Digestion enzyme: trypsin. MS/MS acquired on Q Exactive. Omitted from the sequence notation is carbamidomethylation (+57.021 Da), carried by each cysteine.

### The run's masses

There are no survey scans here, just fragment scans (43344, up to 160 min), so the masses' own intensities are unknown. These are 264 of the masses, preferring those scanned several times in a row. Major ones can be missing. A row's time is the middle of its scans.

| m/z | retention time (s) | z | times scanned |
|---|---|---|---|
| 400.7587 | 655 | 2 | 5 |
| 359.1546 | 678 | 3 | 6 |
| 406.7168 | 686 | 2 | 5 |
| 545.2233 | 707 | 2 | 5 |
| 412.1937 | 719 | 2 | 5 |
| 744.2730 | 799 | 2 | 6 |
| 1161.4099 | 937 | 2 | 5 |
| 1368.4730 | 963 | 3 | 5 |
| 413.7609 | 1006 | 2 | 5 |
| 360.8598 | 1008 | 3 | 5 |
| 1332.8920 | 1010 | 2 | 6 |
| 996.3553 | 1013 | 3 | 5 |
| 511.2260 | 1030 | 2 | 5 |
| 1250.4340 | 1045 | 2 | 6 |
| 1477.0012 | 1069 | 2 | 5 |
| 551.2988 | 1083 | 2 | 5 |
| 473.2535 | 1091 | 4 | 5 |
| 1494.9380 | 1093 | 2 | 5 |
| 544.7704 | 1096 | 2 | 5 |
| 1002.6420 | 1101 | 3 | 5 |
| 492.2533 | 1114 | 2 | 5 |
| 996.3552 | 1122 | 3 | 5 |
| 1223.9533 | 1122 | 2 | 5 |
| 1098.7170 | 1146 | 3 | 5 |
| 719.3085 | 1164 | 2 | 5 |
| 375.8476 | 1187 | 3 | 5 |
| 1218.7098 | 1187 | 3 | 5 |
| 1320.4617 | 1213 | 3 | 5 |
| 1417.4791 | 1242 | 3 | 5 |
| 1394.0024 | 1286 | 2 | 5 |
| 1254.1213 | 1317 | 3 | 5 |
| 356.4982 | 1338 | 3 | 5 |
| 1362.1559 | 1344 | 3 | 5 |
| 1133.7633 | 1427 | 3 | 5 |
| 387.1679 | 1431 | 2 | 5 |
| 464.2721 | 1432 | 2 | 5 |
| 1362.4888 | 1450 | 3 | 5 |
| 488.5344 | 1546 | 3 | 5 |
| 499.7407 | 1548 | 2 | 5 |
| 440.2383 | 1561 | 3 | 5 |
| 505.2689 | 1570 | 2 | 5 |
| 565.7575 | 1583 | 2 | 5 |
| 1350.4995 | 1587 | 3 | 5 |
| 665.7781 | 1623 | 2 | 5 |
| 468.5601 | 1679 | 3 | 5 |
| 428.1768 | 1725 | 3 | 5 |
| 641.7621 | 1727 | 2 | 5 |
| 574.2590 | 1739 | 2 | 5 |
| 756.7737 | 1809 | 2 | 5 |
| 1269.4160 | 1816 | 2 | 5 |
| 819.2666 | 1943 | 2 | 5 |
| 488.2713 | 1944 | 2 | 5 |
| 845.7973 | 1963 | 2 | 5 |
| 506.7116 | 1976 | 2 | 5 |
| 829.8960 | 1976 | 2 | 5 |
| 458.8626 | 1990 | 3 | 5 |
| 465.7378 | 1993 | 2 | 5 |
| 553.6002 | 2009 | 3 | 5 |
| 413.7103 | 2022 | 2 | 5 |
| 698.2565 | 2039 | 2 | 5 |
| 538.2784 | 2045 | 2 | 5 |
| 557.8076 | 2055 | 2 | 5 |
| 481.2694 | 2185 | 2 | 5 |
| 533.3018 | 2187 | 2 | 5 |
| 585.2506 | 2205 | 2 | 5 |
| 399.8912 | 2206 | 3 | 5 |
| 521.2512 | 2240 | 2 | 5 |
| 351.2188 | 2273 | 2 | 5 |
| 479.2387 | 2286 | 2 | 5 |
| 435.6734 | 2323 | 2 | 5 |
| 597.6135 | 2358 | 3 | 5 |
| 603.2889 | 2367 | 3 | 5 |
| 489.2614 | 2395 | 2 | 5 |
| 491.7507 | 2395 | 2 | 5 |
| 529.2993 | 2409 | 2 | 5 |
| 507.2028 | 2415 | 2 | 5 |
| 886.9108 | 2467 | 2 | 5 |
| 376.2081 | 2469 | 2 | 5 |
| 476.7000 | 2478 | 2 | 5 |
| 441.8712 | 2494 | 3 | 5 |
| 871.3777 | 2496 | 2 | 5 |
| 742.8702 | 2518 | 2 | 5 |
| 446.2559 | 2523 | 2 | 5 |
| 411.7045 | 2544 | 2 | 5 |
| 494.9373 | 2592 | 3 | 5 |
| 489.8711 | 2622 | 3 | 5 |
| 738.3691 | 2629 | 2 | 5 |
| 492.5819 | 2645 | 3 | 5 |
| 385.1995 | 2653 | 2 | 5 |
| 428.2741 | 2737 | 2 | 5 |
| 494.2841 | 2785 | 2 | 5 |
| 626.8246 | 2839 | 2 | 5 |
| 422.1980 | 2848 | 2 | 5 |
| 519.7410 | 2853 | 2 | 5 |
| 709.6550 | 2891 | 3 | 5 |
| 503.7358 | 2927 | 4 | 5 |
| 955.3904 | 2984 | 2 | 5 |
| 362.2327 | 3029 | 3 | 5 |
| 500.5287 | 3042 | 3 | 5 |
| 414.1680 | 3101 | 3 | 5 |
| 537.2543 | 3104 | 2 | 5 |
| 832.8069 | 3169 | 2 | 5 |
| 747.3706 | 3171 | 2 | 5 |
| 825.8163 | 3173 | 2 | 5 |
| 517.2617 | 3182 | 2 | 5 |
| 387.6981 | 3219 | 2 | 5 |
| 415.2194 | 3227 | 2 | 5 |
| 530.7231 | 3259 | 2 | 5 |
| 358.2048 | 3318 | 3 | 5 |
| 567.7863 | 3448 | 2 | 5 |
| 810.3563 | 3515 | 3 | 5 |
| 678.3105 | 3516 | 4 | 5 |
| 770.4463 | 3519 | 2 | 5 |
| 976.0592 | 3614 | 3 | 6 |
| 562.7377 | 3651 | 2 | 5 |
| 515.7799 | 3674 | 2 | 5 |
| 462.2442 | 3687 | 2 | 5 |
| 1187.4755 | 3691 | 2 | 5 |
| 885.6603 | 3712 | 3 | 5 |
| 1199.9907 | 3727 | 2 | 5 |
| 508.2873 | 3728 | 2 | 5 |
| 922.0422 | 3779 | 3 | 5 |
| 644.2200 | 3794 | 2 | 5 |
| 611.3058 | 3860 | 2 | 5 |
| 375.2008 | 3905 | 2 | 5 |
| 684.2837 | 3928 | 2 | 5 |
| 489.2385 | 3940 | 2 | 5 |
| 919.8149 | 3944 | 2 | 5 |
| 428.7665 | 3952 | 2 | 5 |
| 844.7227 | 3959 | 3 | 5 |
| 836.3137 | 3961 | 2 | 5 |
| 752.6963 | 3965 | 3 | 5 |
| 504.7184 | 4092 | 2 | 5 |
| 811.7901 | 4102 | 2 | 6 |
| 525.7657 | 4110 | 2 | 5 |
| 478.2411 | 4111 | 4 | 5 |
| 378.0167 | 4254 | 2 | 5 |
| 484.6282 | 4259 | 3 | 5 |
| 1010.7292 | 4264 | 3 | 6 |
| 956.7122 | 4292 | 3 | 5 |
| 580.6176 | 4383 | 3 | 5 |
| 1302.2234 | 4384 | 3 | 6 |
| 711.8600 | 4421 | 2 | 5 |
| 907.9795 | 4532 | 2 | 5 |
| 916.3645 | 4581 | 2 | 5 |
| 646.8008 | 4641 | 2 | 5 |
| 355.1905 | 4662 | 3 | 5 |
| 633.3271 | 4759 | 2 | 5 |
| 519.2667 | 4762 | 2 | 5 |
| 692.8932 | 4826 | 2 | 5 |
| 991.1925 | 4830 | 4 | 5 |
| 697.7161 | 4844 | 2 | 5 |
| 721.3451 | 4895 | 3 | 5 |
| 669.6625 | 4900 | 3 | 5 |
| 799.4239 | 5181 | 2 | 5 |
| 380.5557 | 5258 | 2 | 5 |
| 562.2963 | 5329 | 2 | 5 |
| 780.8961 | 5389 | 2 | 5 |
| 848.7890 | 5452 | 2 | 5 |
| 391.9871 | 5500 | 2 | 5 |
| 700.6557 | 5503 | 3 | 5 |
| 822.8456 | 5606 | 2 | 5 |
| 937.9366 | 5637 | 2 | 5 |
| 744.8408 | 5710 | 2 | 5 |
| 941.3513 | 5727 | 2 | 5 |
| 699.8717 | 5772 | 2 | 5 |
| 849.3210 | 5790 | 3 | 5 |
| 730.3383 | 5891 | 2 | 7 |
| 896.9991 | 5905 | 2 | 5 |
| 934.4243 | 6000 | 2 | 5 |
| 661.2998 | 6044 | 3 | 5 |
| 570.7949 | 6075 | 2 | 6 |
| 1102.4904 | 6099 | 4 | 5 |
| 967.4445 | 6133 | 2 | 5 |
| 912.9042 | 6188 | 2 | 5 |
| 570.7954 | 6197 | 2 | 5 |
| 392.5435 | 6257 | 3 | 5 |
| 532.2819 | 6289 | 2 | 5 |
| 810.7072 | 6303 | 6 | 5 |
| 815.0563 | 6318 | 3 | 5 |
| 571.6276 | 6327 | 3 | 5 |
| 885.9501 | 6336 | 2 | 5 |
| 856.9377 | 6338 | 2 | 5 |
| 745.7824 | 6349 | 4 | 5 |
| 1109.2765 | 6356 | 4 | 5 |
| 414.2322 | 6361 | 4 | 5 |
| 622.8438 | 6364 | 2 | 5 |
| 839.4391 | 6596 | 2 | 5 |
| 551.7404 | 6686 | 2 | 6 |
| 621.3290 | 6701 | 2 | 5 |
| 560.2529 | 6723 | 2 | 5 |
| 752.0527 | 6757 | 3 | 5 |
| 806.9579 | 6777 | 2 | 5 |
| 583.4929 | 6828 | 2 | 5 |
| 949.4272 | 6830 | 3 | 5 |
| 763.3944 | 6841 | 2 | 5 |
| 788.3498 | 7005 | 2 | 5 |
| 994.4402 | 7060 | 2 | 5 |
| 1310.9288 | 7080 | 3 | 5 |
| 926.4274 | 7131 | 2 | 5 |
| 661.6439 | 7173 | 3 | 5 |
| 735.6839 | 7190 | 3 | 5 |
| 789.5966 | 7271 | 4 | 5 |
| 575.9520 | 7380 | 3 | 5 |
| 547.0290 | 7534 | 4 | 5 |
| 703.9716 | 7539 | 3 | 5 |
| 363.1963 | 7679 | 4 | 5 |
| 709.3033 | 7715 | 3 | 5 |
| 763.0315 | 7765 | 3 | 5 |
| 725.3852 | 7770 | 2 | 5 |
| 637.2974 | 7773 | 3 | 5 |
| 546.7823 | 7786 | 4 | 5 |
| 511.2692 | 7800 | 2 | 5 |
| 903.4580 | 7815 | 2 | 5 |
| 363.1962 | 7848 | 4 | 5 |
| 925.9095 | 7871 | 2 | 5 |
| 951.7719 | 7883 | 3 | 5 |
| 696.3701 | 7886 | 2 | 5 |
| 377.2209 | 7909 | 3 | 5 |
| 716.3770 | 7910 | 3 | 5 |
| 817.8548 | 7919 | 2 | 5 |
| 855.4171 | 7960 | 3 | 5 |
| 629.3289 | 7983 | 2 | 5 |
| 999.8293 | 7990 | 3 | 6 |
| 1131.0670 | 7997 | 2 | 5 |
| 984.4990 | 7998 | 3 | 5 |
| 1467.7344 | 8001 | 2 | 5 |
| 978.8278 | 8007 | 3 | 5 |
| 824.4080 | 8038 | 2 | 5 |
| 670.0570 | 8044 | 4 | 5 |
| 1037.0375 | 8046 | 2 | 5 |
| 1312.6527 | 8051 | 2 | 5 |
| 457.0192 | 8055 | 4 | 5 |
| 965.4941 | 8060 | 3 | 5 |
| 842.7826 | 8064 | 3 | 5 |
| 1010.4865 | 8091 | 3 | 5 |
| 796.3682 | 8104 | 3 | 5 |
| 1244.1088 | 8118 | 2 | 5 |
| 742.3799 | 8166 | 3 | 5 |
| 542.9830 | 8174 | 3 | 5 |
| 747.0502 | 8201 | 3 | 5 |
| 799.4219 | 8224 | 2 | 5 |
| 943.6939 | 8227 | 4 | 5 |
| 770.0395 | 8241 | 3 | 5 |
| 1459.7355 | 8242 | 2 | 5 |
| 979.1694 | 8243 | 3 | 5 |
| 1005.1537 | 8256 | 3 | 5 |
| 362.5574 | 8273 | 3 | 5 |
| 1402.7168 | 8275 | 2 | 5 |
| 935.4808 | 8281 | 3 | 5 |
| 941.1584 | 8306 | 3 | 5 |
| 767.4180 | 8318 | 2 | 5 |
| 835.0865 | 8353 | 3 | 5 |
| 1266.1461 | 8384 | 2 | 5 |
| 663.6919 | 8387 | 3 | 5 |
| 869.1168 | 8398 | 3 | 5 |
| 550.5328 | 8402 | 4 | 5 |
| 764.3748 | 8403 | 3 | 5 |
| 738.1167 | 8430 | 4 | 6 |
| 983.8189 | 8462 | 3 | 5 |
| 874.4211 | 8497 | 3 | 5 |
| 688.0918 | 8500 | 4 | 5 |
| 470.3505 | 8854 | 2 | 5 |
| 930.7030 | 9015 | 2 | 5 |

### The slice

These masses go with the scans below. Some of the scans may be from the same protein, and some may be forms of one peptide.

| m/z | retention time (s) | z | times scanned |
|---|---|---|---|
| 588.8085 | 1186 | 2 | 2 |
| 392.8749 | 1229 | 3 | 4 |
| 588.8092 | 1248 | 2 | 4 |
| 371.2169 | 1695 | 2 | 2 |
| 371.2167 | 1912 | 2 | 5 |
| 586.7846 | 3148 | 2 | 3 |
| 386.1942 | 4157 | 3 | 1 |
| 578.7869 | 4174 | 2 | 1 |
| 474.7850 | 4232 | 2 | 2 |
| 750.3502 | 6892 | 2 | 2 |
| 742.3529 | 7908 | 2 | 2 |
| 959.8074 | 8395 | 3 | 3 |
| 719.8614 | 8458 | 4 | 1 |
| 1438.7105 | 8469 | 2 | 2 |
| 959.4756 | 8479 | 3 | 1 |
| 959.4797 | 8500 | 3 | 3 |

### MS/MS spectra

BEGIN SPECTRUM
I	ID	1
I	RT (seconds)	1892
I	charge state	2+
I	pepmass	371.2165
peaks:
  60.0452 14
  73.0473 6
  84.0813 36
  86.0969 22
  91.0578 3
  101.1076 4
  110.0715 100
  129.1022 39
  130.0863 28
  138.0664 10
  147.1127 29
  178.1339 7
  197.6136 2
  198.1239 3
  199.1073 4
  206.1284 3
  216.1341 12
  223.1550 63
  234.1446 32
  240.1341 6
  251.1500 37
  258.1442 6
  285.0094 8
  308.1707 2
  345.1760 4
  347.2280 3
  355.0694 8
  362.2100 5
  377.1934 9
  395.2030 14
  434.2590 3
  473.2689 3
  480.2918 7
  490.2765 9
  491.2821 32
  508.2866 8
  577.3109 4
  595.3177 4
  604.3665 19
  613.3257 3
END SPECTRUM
Fragment ions: 110.0715 is immonium H | 223.1550 is a2 | 129.1022 is y1-H2O | 251.1500 is b2 | 84.0813 is immonium K-NH3 | 234.1446 is y2 | 491.2821 is y5 | 147.1127 is y1 | 130.0863 is y1-NH3 | 86.0969 is immonium L/I | 604.3665 is y6 | 60.0452 is immonium S | 395.2030 is b4 | 216.1341 is y2-H2O | 490.2765 is b5-H2O | 377.1934 is b4-H2O | 508.2866 is b5 | 480.2918 is a5 | 258.1442 is int(IGS) | 240.1341 is int(IGS-H2O) | 362.2100 is prec-H2O++ | 101.1076 is immonium K | 595.3177 is b6 | 577.3109 is b6-H2O | 345.1760 is int(GSLS) | 473.2689 is y5-H2O | 434.2590 is y4 | 347.2280 is y3 | 308.1707 is b3
Candidates:
#1 HIGSLSK: 0.99

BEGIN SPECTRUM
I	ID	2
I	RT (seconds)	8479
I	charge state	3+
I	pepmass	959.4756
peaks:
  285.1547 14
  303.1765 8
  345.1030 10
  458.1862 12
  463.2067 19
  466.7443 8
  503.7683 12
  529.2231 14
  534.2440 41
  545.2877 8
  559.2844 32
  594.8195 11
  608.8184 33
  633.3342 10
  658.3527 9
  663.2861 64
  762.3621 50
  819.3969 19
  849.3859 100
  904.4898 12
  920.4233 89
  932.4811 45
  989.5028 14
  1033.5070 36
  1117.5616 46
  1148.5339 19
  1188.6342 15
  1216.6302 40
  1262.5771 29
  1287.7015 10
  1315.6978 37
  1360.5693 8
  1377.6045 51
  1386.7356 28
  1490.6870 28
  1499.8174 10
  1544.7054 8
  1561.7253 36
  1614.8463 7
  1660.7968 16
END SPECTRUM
Fragment ions: 849.3859 is y7 | 920.4233 is y8 | 663.2861 is y5 | 1377.6045 is y12 | 762.3621 is y6 | 1117.5616 is b10 | 932.4811 is b8 | 534.2440 is y4 | 1216.6302 is b11 | 1315.6978 is b12 | 1033.5070 is y9 | 1561.7253 is y14 | 608.8184 is b11++ | 559.2844 is b10++ | 1262.5771 is y11 | 1490.6870 is y13 | 1386.7356 is b13 | 463.2067 is y3 | 819.3969 is b7 | 1148.5339 is y10 | 1660.7968 is y15 | 1188.6342 is a11 | 989.5028 is b9 | 285.1547 is int(GQV) | 904.4898 is a8 | 458.1862 is int(LDND) | 1499.8174 is b14 | 1287.7015 is a12 | 633.3342 is b5 | 345.1030 is int(DND) | 658.3527 is b12++ | 1360.5693 is y12-NH3 | 466.7443 is b8++ | 303.1765 is y2 | 1544.7054 is y14-NH3 | 1614.8463 is b15
Candidates:
#1 YAREIEGIGQVVALDNDLASVEACQR: 0.99

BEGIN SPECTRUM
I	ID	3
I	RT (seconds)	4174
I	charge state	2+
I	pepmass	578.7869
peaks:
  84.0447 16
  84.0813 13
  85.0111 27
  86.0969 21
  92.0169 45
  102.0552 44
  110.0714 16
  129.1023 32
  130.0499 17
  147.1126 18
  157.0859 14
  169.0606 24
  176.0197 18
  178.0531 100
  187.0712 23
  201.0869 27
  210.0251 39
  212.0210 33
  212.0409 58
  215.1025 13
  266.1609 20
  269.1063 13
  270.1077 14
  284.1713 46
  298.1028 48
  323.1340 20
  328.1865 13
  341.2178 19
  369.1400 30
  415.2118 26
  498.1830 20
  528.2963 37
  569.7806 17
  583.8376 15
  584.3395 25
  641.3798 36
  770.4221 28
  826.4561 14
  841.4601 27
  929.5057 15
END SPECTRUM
Fragment ions: 298.1028 is b3-H2O | 284.1713 is y2 | 102.0552 is a1 | 528.2963 is y4 | 641.3798 is y5 | 129.1023 is y1-H2O | 369.1400 is b4-H2O | 770.4221 is y6 | 841.4601 is y7 | 201.0869 is int(EA) | 415.2118 is y3 | 169.0606 is b2-H2O | 187.0712 is b2 | 86.0969 is immonium L/I | 266.1609 is y2-H2O | 498.1830 is b5-H2O | 147.1126 is y1 | 569.7806 is prec-H2O++ | 84.0447 is immonium E-H2O | 110.0714 is immonium H | 84.0813 is immonium K-NH3 | 269.1063 is int(MH)
Candidates:
#1 EGEAEILMHK: 0.99

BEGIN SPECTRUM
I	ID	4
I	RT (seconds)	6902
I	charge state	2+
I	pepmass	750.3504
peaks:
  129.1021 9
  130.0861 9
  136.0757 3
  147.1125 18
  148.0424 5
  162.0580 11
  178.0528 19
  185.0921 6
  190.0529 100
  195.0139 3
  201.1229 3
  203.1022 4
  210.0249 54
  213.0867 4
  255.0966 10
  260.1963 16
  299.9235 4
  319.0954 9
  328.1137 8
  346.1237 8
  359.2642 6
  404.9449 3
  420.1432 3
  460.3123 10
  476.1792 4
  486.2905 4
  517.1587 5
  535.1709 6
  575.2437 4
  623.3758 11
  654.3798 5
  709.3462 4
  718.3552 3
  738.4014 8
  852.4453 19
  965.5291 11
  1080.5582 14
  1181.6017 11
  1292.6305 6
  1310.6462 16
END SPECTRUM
Fragment ions: 190.0529 is b1 | 852.4453 is y7 | 147.1125 is y1 | 1310.6462 is y11 | 260.1963 is y2 | 1080.5582 is y9 | 623.3758 is y5 | 1181.6017 is y10 | 162.0580 is a1 | 965.5291 is y8 | 460.3123 is y4 | 255.0966 is b2-CH4SO | 129.1021 is y1-H2O | 130.0861 is y1-NH3 | 319.0954 is b2 | 346.1237 is int(ETD) | 328.1137 is int(ETD-H2O) | 738.4014 is y6 | 359.2642 is y3 | 535.1709 is b4 | 1292.6305 is y11-H2O | 517.1587 is b4-H2O | 420.1432 is b3 | 136.0757 is immonium Y | 201.1229 is int(TV) | 718.3552 is prec-CH4SO++
Candidates:
#1 (+42.01)-M(+15.99)ETDLNDYTVIK: 0.99

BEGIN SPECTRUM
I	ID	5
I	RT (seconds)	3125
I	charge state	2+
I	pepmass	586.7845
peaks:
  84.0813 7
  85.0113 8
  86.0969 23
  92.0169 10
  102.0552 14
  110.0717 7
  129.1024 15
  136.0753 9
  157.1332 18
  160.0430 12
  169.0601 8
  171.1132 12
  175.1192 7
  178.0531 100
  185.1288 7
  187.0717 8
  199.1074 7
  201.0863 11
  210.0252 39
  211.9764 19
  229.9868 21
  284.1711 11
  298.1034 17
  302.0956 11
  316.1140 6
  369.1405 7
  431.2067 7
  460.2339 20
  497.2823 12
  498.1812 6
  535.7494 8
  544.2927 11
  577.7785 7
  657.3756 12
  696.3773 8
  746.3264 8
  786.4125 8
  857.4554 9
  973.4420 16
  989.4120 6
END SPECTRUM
Against scan 3, this peptide measures about 16.00 Da heavier. Shared peaks include scan 3's b2 and y2. Moved by the same mass: that scan's y3 to 431.2067, y4 to 544.2927, y5 to 657.3756, y6 to 786.4125, y7 to 857.4554.
Fragment ions: 86.0969 is immonium L/I | 298.1034 is b3-H2O | 129.1024 is y1-H2O | 102.0552 is a1 | 657.3756 is y5 | 544.2927 is y4 | 284.1711 is y2 | 857.4554 is y7 | 786.4125 is y6 | 169.0601 is b2-H2O | 187.0717 is b2 | 369.1405 is b4-H2O | 110.0717 is immonium H | 84.0813 is immonium K-NH3 | 431.2067 is y3 | 577.7785 is prec-H2O++ | 316.1140 is b3 | 498.1812 is b5-H2O
Candidates:
#1 EGEAEILM(+15.99)HK: 0.99

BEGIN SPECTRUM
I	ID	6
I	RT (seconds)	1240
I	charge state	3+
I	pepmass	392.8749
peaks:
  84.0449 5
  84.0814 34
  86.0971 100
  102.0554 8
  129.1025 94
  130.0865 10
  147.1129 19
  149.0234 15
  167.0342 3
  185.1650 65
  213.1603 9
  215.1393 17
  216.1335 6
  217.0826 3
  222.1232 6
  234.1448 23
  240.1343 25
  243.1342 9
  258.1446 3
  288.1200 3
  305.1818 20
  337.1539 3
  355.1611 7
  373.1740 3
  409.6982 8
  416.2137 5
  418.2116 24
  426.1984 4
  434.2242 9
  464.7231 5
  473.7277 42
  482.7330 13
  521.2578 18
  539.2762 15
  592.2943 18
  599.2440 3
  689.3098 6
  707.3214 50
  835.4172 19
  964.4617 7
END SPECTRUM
Fragment ions: 86.0971 is immonium L/I | 129.1025 is y1-H2O | 185.1650 is a2 | 707.3214 is y7 | 473.7277 is y9-H2O++ | 84.0814 is immonium K-NH3 | 240.1343 is int(EK-H2O) | 418.2116 is y8++ | 234.1448 is y2 | 305.1818 is y3 | 835.4172 is y8 | 147.1129 is y1 | 592.2943 is y6 | 521.2578 is y5 | 215.1393 is int(IE-CO) | 539.2762 is y10++ | 482.7330 is y9++ | 130.0865 is y1-NH3 | 243.1342 is int(IE) | 213.1603 is b2 | 434.2242 is y4 | 102.0554 is immonium E | 409.6982 is y8-NH3++ | 964.4617 is y9 | 355.1611 is int(EKD-H2O) | 689.3098 is y7-H2O | 216.1335 is y2-H2O | 416.2137 is y4-H2O | 84.0449 is immonium E-H2O | 258.1446 is int(EK) | 217.0826 is int(SE) | 373.1740 is int(EKD) | 288.1200 is int(ASE)
Candidates:
#1 VIEKDASEASK: 0.99

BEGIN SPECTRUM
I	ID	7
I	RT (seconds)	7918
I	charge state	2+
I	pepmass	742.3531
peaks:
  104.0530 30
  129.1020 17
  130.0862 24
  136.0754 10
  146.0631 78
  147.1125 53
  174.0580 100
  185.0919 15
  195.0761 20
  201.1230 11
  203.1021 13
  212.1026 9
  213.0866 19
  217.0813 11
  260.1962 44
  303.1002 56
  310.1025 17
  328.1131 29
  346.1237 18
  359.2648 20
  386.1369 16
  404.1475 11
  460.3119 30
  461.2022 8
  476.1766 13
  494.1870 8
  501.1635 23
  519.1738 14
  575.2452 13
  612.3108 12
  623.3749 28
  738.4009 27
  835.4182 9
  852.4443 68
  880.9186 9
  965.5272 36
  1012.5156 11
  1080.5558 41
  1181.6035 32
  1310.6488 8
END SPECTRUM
Compared with scan 4, this peptide measures about 15.99 Da lighter. The peaks in common include that scan's y4, y5, y6, y7, y8, y9, y10 and y11. Moved by the same mass: scan 4's b1 to 174.0580, b2 to 303.1002, b3 to 404.1475, b4 to 519.1738.
Fragment ions: 174.0580 is b1 | 146.0631 is a1 | 852.4443 is y7 | 303.1002 is b2 | 147.1125 is y1 | 260.1962 is y2 | 1080.5558 is y9 | 965.5272 is y8 | 1181.6035 is y10 | 104.0530 is immonium M | 460.3119 is y4 | 328.1131 is int(ETD-H2O) | 623.3749 is y5 | 738.4009 is y6 | 130.0862 is y1-NH3 | 501.1635 is b4-H2O | 359.2648 is y3 | 346.1237 is int(ETD) | 129.1020 is y1-H2O | 386.1369 is b3-H2O | 519.1738 is b4 | 201.1230 is int(TV) | 217.0813 is int(TD) | 404.1475 is b3 | 136.0754 is immonium Y | 835.4182 is y7-NH3 | 494.1870 is int(NDYT) | 1310.6488 is y11
Candidates:
#1 (+42.01)-METDLNDYTVIK: 0.99

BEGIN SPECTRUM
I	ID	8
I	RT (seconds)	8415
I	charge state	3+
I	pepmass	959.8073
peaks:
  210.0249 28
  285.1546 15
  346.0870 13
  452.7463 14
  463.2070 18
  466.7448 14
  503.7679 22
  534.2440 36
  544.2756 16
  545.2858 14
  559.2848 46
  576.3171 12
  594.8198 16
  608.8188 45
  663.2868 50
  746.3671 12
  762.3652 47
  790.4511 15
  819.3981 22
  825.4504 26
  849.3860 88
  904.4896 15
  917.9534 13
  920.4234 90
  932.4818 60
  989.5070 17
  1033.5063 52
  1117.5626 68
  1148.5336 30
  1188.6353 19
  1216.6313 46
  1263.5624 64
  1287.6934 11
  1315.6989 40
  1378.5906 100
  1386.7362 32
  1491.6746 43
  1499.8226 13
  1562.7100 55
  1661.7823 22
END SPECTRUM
Compared with scan 2, this peptide measures about 1.00 Da heavier. The peaks in common include scan 2's b14, y3, y4, y5, y7, y8, y9 and y10. Shifted by that mass: scan 2's y11 to 1263.5624, y12 to 1378.5906, y13 to 1491.6746, y14 to 1562.7100, y15 to 1661.7823.
Fragment ions: 1378.5906 is y12 | 920.4234 is y8 | 849.3860 is y7 | 1117.5626 is b10 | 1263.5624 is y11 | 932.4818 is b8 | 1562.7100 is y14 | 1033.5063 is y9 | 663.2868 is y5 | 1216.6313 is b11 | 559.2848 is b10++ | 608.8188 is b11++ | 1491.6746 is y13 | 1315.6989 is b12 | 534.2440 is y4 | 1386.7362 is b13 | 1148.5336 is y10 | 819.3981 is b7 | 1661.7823 is y15 | 1188.6353 is a11 | 463.2070 is y3 | 989.5070 is b9 | 285.1546 is int(GQV) | 904.4896 is a8 | 466.7448 is b8++ | 346.0870 is int(DN(+0.98)D) | 1499.8226 is b14
Candidates:
#1 YAREIEGIGQVVALDN(+0.98)DLASVEACQR: 0.99

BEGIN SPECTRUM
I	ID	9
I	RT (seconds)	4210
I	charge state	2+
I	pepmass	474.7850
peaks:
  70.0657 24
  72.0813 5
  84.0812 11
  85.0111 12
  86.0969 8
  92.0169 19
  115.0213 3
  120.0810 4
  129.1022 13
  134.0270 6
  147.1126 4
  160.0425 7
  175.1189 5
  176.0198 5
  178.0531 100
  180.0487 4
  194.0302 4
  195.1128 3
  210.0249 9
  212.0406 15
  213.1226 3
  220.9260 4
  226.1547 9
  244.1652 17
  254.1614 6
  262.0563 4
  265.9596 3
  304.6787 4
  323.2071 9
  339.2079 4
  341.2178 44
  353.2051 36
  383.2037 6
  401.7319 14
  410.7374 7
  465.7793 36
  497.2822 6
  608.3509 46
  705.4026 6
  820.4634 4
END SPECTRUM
Fragment ions: 608.3509 is b5 | 341.2178 is y3 | 353.2051 is b6++ | 465.7793 is prec-H2O++ | 70.0657 is immonium P | 244.1652 is y2 | 401.7319 is b7++ | 129.1022 is y1-H2O | 84.0812 is immonium K-NH3 | 323.2071 is y3-H2O | 226.1547 is y2-H2O | 383.2037 is b3 | 254.1614 is b2 | 705.4026 is b6 | 147.1126 is y1 | 304.6787 is b5++ | 195.1128 is int(PP)
Candidates:
#1 PREPKPPK: 0.98

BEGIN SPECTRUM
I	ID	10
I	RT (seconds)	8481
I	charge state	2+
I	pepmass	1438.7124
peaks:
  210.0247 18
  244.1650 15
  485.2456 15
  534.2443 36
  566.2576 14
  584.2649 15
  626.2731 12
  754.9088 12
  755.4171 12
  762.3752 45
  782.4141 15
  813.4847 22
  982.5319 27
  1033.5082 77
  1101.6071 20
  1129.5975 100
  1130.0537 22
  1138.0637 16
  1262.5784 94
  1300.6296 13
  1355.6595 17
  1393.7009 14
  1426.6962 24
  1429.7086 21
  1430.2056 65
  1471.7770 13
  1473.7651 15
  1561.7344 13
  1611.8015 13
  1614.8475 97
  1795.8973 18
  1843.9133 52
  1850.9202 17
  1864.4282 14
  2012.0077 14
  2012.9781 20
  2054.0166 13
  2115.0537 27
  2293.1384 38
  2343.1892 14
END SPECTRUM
The same neutral mass as scan 2, at another charge and at about the same time. Shared peaks include scan 2's b15, y4, y9, y11 and y14.
Fragment ions: 1614.8475 is b15 | 1262.5784 is y11 | 1033.5082 is y9 | 1430.2056 is prec-NH3++ | 1843.9133 is b17 | 762.3752 is b6 | 534.2443 is y4 | 2115.0537 is b20 | 1429.7086 is prec-H2O++ | 2343.1892 is b22 | 1561.7344 is y14
Candidates:
#1 YAREIEGIGQVVALDNDLASVEACQR: 0.60

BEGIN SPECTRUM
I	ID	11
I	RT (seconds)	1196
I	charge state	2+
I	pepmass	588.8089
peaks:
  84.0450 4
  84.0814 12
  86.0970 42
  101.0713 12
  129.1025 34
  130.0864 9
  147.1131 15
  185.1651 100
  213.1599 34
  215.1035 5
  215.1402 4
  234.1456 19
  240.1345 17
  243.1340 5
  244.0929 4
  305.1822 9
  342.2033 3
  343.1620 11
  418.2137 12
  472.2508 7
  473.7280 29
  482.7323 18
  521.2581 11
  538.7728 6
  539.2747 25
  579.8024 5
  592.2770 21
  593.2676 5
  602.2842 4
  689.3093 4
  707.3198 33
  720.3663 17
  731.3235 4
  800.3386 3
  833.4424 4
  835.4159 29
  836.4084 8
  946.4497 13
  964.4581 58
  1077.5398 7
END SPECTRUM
The same neutral mass as scan 6, at another charge. Shared peaks include that scan's y3, y5, y7, y8, y8++, y9, y9++ and y10++.
Fragment ions: 185.1651 is a2 | 964.4581 is y9 | 86.0970 is immonium L/I | 129.1025 is y1-H2O | 213.1599 is b2 | 707.3198 is y7 | 835.4159 is y8 | 473.7280 is y9-H2O++ | 539.2747 is y10++ | 234.1456 is y2 | 482.7323 is y9++ | 147.1131 is y1 | 946.4497 is y9-H2O | 84.0814 is immonium K-NH3 | 418.2137 is y8++ | 521.2581 is y5 | 130.0864 is y1-NH3 | 305.1822 is y3 | 1077.5398 is y10 | 579.8024 is prec-H2O++ | 243.1340 is int(IE) | 215.1402 is int(IE-CO) | 689.3093 is y7-H2O | 84.0450 is immonium E-H2O | 342.2033 is b3
Candidates:
#1 VIEKDASEASK: 0.99

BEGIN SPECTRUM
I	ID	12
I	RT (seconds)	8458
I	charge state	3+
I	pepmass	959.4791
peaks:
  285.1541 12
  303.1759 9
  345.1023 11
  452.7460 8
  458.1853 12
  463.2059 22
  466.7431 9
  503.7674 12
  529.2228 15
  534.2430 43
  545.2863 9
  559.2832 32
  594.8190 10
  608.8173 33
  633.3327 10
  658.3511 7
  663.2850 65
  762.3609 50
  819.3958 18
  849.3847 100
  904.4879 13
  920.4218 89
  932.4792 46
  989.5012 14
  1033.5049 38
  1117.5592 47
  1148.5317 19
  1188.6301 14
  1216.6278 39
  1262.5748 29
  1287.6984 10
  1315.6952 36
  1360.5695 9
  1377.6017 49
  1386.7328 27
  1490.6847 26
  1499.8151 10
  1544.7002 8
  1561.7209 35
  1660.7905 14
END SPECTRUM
Same precursor as scan 2 and at about the same time. Shared peaks include that scan's y8, y9, y10, y11, y12, y13, y14 and y15.
Fragment ions: 849.3847 is y7 | 920.4218 is y8 | 663.2850 is y5 | 1377.6017 is y12 | 1117.5592 is b10 | 932.4792 is b8 | 534.2430 is y4 | 1216.6278 is b11 | 1033.5049 is y9 | 1315.6952 is b12 | 1561.7209 is y14 | 608.8173 is b11++ | 559.2832 is b10++ | 1262.5748 is y11 | 1386.7328 is b13 | 1490.6847 is y13 | 463.2059 is y3 | 1148.5317 is y10 | 819.3958 is b7 | 1660.7905 is y15 | 989.5012 is b9 | 1188.6301 is a11 | 904.4879 is a8 | 285.1541 is int(GQV) | 458.1853 is int(LDND) | 345.1023 is int(DND) | 1287.6984 is a12 | 1499.8151 is b14 | 633.3327 is b5 | 303.1759 is y2 | 1360.5695 is y12-NH3 | 466.7431 is b8++ | 1544.7002 is y14-NH3 | 658.3511 is b12++
Candidates:
#1 YAREIEGIGQVVALDNDLASVEACQR: 0.99

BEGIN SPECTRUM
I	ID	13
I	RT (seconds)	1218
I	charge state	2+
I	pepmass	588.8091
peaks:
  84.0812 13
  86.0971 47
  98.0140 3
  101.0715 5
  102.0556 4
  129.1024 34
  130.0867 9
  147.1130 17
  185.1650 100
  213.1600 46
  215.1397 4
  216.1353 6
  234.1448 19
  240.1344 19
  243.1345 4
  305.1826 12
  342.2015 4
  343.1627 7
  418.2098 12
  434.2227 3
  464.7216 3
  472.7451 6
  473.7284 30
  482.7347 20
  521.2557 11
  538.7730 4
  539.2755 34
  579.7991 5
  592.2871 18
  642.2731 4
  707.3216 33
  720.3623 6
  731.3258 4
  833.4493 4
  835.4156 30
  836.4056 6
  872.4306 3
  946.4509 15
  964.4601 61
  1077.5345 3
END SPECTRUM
The same precursor as scan 11 and at about the same time. Shared peaks include that scan's y5, y7, y8, y8++, y9, y9++, y10 and y10++.
Fragment ions: 185.1650 is a2 | 964.4601 is y9 | 86.0971 is immonium L/I | 213.1600 is b2 | 539.2755 is y10++ | 129.1024 is y1-H2O | 707.3216 is y7 | 473.7284 is y9-H2O++ | 835.4156 is y8 | 482.7347 is y9++ | 234.1448 is y2 | 592.2871 is y6 | 147.1130 is y1 | 946.4509 is y9-H2O | 84.0812 is immonium K-NH3 | 418.2098 is y8++ | 305.1826 is y3 | 521.2557 is y5 | 130.0867 is y1-NH3 | 216.1353 is y2-H2O | 579.7991 is prec-H2O++ | 215.1397 is int(IE-CO) | 243.1345 is int(IE) | 102.0556 is immonium E | 342.2015 is b3 | 872.4306 is b8 | 1077.5345 is y10 | 434.2227 is y4
Candidates:
#1 VIEKDASEASK: 0.99

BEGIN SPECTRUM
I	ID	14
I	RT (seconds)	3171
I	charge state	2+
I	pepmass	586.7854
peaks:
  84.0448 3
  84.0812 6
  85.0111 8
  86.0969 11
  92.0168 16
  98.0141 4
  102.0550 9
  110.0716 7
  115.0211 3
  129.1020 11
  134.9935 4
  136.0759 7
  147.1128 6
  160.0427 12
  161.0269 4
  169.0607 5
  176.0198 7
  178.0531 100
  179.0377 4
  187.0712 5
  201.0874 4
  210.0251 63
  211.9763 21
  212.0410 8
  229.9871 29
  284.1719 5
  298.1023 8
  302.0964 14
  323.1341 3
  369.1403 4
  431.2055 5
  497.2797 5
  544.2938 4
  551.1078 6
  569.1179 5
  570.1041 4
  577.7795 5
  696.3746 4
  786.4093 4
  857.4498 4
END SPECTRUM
Same precursor as scan 5. The peaks in common include that scan's b2, y2, y3, y4, y6 and y7.
Fragment ions: 86.0969 is immonium L/I | 129.1020 is y1-H2O | 102.0550 is a1 | 298.1023 is b3-H2O | 110.0716 is immonium H | 147.1128 is y1 | 84.0812 is immonium K-NH3 | 431.2055 is y3 | 187.0712 is b2 | 577.7795 is prec-H2O++ | 284.1719 is y2 | 169.0607 is b2-H2O | 786.4093 is y6 | 857.4498 is y7 | 369.1403 is b4-H2O | 544.2938 is y4 | 84.0448 is immonium E-H2O
Candidates:
#1 EGEAEILM(+15.99)HK: 0.99

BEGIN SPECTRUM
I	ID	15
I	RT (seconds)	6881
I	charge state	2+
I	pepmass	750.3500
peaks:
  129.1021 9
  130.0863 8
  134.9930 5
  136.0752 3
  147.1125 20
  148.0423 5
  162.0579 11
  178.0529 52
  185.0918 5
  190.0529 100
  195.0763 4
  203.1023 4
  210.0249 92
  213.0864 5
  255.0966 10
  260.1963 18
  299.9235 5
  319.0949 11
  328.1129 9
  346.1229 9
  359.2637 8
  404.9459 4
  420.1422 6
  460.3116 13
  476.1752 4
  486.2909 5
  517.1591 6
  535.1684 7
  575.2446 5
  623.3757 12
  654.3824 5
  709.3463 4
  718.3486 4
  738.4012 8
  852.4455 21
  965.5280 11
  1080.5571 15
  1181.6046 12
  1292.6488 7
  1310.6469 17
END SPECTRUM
Same precursor as scan 4 and at about the same time. Shared peaks include scan 4's y4, y5, y6, y7, y8, y9, y10 and y11.
Fragment ions: 190.0529 is b1 | 852.4455 is y7 | 147.1125 is y1 | 260.1963 is y2 | 1310.6469 is y11 | 1080.5571 is y9 | 460.3116 is y4 | 1181.6046 is y10 | 623.3757 is y5 | 162.0579 is a1 | 965.5280 is y8 | 319.0949 is b2 | 255.0966 is b2-CH4SO | 129.1021 is y1-H2O | 328.1129 is int(ETD-H2O) | 346.1229 is int(ETD) | 130.0863 is y1-NH3 | 359.2637 is y3 | 738.4012 is y6 | 535.1684 is b4 | 517.1591 is b4-H2O | 420.1422 is b3 | 718.3486 is prec-CH4SO++ | 136.0752 is immonium Y
Candidates:
#1 (+42.01)-M(+15.99)ETDLNDYTVIK: 0.99

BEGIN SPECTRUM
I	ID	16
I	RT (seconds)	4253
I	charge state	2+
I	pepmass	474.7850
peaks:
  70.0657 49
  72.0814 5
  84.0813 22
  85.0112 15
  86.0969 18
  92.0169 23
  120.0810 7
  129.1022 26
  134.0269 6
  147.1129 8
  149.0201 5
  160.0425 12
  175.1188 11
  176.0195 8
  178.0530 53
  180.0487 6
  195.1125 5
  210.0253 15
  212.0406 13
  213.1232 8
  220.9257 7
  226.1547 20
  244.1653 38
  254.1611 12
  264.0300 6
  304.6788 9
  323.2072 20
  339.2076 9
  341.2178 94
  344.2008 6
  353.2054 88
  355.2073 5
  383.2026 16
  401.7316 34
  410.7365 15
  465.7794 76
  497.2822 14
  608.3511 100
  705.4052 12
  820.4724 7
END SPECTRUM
The same precursor as scan 9. Recurring here: scan 9's b5, b5++, b6, b6++, b7++, y1, y2 and y3.
Fragment ions: 608.3511 is b5 | 341.2178 is y3 | 353.2054 is b6++ | 465.7794 is prec-H2O++ | 70.0657 is immonium P | 244.1653 is y2 | 401.7316 is b7++ | 129.1022 is y1-H2O | 84.0813 is immonium K-NH3 | 226.1547 is y2-H2O | 323.2072 is y3-H2O | 383.2026 is b3 | 254.1611 is b2 | 705.4052 is b6 | 304.6788 is b5++ | 147.1129 is y1 | 344.2008 is b6-H2O++ | 355.2073 is a3 | 195.1125 is int(PP)
Candidates:
#1 PREPKPPK: 0.95

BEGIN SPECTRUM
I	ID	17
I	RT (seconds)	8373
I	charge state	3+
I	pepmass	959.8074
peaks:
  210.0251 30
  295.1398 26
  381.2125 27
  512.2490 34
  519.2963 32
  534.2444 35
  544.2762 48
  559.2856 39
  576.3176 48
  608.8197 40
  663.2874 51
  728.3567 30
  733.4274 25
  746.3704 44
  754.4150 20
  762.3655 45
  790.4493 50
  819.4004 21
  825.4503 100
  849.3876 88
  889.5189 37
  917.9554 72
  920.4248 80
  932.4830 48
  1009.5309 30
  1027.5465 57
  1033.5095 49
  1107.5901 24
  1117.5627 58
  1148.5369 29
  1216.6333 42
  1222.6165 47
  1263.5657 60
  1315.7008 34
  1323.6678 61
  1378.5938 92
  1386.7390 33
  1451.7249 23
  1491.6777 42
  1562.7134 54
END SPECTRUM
The same precursor as scan 8. Shared peaks include scan 8's y7, y8, y9, y10, y11, y12, y13 and y14.
Fragment ions: 1378.5938 is y12 | 849.3876 is y7 | 920.4248 is y8 | 1263.5657 is y11 | 1117.5627 is b10 | 1562.7134 is y14 | 663.2874 is y5 | 1033.5095 is y9 | 932.4830 is b8 | 1216.6333 is b11 | 1491.6777 is y13 | 608.8197 is b11++ | 559.2856 is b10++ | 534.2444 is y4 | 1315.7008 is b12 | 1386.7390 is b13 | 1148.5369 is y10 | 819.4004 is b7
Candidates:
#1 YAREIEGIGQVVALDN(+0.98)DLASVEACQR: 0.99

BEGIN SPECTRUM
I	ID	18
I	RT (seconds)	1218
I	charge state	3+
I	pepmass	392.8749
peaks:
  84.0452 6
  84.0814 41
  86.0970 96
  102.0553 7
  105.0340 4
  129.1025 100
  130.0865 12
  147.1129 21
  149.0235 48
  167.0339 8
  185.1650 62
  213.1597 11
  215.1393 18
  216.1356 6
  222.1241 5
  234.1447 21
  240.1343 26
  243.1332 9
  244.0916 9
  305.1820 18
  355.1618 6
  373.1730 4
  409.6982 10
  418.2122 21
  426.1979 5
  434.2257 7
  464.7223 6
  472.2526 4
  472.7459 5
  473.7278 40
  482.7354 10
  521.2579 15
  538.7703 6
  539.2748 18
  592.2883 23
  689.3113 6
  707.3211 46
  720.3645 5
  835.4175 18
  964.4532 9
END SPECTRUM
The same precursor as scan 6 and at about the same time. Recurring here: scan 6's y5, y6, y7, y8, y8++, y9, y9++ and y10++.
Fragment ions: 129.1025 is y1-H2O | 86.0970 is immonium L/I | 185.1650 is a2 | 707.3211 is y7 | 84.0814 is immonium K-NH3 | 473.7278 is y9-H2O++ | 592.2883 is y6 | 418.2122 is y8++ | 234.1447 is y2 | 147.1129 is y1 | 835.4175 is y8 | 215.1393 is int(IE-CO) | 539.2748 is y10++ | 305.1820 is y3 | 521.2579 is y5 | 130.0865 is y1-NH3 | 213.1597 is b2 | 482.7354 is y9++ | 409.6982 is y8-NH3++ | 243.1332 is int(IE) | 964.4532 is y9 | 102.0553 is immonium E | 434.2257 is y4 | 355.1618 is int(EKD-H2O) | 216.1356 is y2-H2O | 689.3113 is y7-H2O | 84.0452 is immonium E-H2O | 373.1730 is int(EKD)
Candidates:
#1 VIEKDASEASK: 0.99

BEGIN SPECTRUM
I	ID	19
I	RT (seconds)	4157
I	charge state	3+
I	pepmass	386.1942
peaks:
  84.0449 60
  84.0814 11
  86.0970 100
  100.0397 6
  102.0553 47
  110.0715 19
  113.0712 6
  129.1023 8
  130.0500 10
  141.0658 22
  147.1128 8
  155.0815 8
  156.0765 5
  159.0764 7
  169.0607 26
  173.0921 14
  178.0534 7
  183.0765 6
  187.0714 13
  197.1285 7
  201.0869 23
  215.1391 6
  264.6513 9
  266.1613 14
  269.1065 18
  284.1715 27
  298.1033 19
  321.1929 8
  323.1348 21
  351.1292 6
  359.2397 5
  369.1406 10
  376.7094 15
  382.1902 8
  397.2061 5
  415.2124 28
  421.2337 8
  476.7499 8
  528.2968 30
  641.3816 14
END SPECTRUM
The same neutral mass as scan 3, in a different charge state and at about the same time. Recurring here: scan 3's b2, y1, y2, y3, y4 and y5.
Fragment ions: 86.0970 is immonium L/I | 84.0449 is immonium E-H2O | 102.0553 is a1 | 528.2968 is y4 | 415.2124 is y3 | 284.1715 is y2 | 169.0607 is b2-H2O | 201.0869 is int(EA) | 110.0715 is immonium H | 298.1033 is b3-H2O | 269.1065 is int(MH) | 376.7094 is y6-H2O++ | 641.3816 is y5 | 173.0921 is int(EA-CO) | 266.1613 is y2-H2O | 187.0714 is b2 | 84.0814 is immonium K-NH3 | 369.1406 is b4-H2O | 264.6513 is y4++ | 421.2337 is y7++ | 321.1929 is y5++ | 147.1128 is y1 | 129.1023 is y1-H2O | 382.1902 is int(LMH) | 476.7499 is y8-H2O++ | 159.0764 is a2 | 183.0765 is int(EA-H2O)
Candidates:
#1 EGEAEILMHK: 0.99

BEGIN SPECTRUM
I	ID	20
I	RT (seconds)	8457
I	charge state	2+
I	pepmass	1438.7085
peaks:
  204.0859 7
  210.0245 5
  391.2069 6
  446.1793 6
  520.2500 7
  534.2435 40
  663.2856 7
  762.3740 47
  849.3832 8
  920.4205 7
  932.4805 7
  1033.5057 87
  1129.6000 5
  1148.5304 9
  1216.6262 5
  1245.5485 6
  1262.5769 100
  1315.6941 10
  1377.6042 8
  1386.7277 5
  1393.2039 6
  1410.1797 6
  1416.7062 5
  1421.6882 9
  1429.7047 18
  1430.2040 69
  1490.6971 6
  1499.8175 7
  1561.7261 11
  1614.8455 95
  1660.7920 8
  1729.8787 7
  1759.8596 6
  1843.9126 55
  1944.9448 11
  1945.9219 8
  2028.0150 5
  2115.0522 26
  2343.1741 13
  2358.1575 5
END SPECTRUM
Same neutral mass as scan 2, in a different charge state and at about the same time. The peaks in common include scan 2's y8, y9, y10, y11, y12, y13, y14 and y15.
Fragment ions: 1262.5769 is y11 | 1614.8455 is b15 | 1033.5057 is y9 | 1430.2040 is prec-NH3++ | 1843.9126 is b17 | 762.3740 is b6 | 534.2435 is y4 | 2115.0522 is b20 | 1429.7047 is prec-H2O++ | 2343.1741 is b22 | 1944.9448 is y18 | 1561.7261 is y14 | 1315.6941 is b12 | 1148.5304 is y10 | 1660.7920 is y15 | 1377.6042 is y12 | 849.3832 is y7 | 1499.8175 is b14 | 520.2500 is b4 | 920.4205 is y8 | 932.4805 is b8 | 663.2856 is y5 | 446.1793 is y3-NH3 | 1490.6971 is y13 | 391.2069 is b3 | 1759.8596 is y16 | 1245.5485 is y11-NH3 | 1216.6262 is b11 | 1386.7277 is b13 | 2028.0150 is b19
Candidates:
#1 YAREIEGIGQVVALDNDLASVEACQR: 0.99

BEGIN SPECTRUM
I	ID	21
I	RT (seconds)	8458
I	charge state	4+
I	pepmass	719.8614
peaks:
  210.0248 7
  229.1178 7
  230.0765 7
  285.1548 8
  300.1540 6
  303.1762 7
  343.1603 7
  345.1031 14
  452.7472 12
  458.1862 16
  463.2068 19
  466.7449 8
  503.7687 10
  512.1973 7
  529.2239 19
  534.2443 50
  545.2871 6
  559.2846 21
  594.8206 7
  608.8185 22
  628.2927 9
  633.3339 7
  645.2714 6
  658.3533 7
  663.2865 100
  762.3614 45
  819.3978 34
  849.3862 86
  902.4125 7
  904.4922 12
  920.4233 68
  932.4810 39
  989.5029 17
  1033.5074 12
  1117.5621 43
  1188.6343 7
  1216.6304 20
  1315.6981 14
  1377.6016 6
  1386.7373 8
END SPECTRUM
The same neutral mass as scan 12, at another charge and at about the same time. Shared peaks include scan 12's y2, y3, y4, y5, y7, y8, y9 and y12.
Fragment ions: 663.2865 is y5 | 849.3862 is y7 | 920.4233 is y8 | 534.2443 is y4 | 762.3614 is y6 | 1117.5621 is b10 | 932.4810 is b8 | 819.3978 is b7 | 608.8185 is b11++ | 559.2846 is b10++ | 1216.6304 is b11 | 463.2068 is y3 | 989.5029 is b9 | 458.1862 is int(LDND) | 345.1031 is int(DND) | 1315.6981 is b12 | 1033.5074 is y9 | 904.4922 is a8 | 285.1548 is int(GQV) | 1386.7373 is b13 | 466.7449 is b8++ | 1188.6343 is a11 | 303.1762 is y2 | 229.1178 is int(LD) | 230.0765 is int(DN) | 633.3339 is b5 | 902.4125 is y8-H2O | 343.1603 is int(LDN) | 658.3533 is b12++ | 1377.6016 is y12 | 300.1540 is int(IEG) | 645.2714 is y5-H2O
Candidates:
#1 YAREIEGIGQVVALDNDLASVEACQR: 0.99

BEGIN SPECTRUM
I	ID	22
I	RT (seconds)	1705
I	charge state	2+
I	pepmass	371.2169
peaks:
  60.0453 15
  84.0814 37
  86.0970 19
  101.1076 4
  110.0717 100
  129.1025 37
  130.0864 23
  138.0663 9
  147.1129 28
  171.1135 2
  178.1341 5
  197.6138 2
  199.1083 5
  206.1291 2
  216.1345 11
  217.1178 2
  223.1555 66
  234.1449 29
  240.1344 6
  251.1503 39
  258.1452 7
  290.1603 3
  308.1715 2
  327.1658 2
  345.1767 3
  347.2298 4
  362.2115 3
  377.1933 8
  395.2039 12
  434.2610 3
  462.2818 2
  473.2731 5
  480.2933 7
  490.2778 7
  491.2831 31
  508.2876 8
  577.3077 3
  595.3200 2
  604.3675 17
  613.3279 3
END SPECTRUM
The same precursor as scan 1, but 3 min earlier. Shared peaks include scan 1's b5, b6, y1, y2, y3, y4, y5 and y6.
Fragment ions: 110.0717 is immonium H | 223.1555 is a2 | 251.1503 is b2 | 129.1025 is y1-H2O | 84.0814 is immonium K-NH3 | 491.2831 is y5 | 234.1449 is y2 | 147.1129 is y1 | 130.0864 is y1-NH3 | 86.0970 is immonium L/I | 604.3675 is y6 | 60.0453 is immonium S | 395.2039 is b4 | 216.1345 is y2-H2O | 377.1933 is b4-H2O | 508.2876 is b5 | 480.2933 is a5 | 490.2778 is b5-H2O | 258.1452 is int(IGS) | 240.1344 is int(IGS-H2O) | 473.2731 is y5-H2O | 347.2298 is y3 | 101.1076 is immonium K | 362.2115 is prec-H2O++ | 577.3077 is b6-H2O | 345.1767 is int(GSLS) | 290.1603 is b3-H2O | 434.2610 is y4 | 595.3200 is b6 | 171.1135 is int(IG) | 217.1178 is y2-NH3 | 308.1715 is b3
Candidates:
#1 HIGSLSK: 0.99

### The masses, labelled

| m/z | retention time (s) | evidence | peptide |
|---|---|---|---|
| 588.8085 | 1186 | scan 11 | VIEKDASEASK |
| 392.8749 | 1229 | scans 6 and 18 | VIEKDASEASK |
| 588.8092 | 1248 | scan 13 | VIEKDASEASK |
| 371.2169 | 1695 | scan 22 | HIGSLSK |
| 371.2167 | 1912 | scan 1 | HIGSLSK |
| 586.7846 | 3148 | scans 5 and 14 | EGEAEILM(+15.99)HK |
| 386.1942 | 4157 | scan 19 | EGEAEILMHK |
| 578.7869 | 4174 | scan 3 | EGEAEILMHK |
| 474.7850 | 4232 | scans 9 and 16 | PREPKPPK |
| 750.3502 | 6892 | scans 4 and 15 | (+42.01)-M(+15.99)ETDLNDYTVIK |
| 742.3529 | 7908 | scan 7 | (+42.01)-METDLNDYTVIK |
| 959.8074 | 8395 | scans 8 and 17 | YAREIEGIGQVVALDN(+0.98)DLASVEACQR |
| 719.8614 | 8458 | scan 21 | YAREIEGIGQVVALDNDLASVEACQR |
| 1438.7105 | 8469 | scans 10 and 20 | YAREIEGIGQVVALDNDLASVEACQR |
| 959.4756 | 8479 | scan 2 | YAREIEGIGQVVALDNDLASVEACQR |
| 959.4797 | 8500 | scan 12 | YAREIEGIGQVVALDNDLASVEACQR |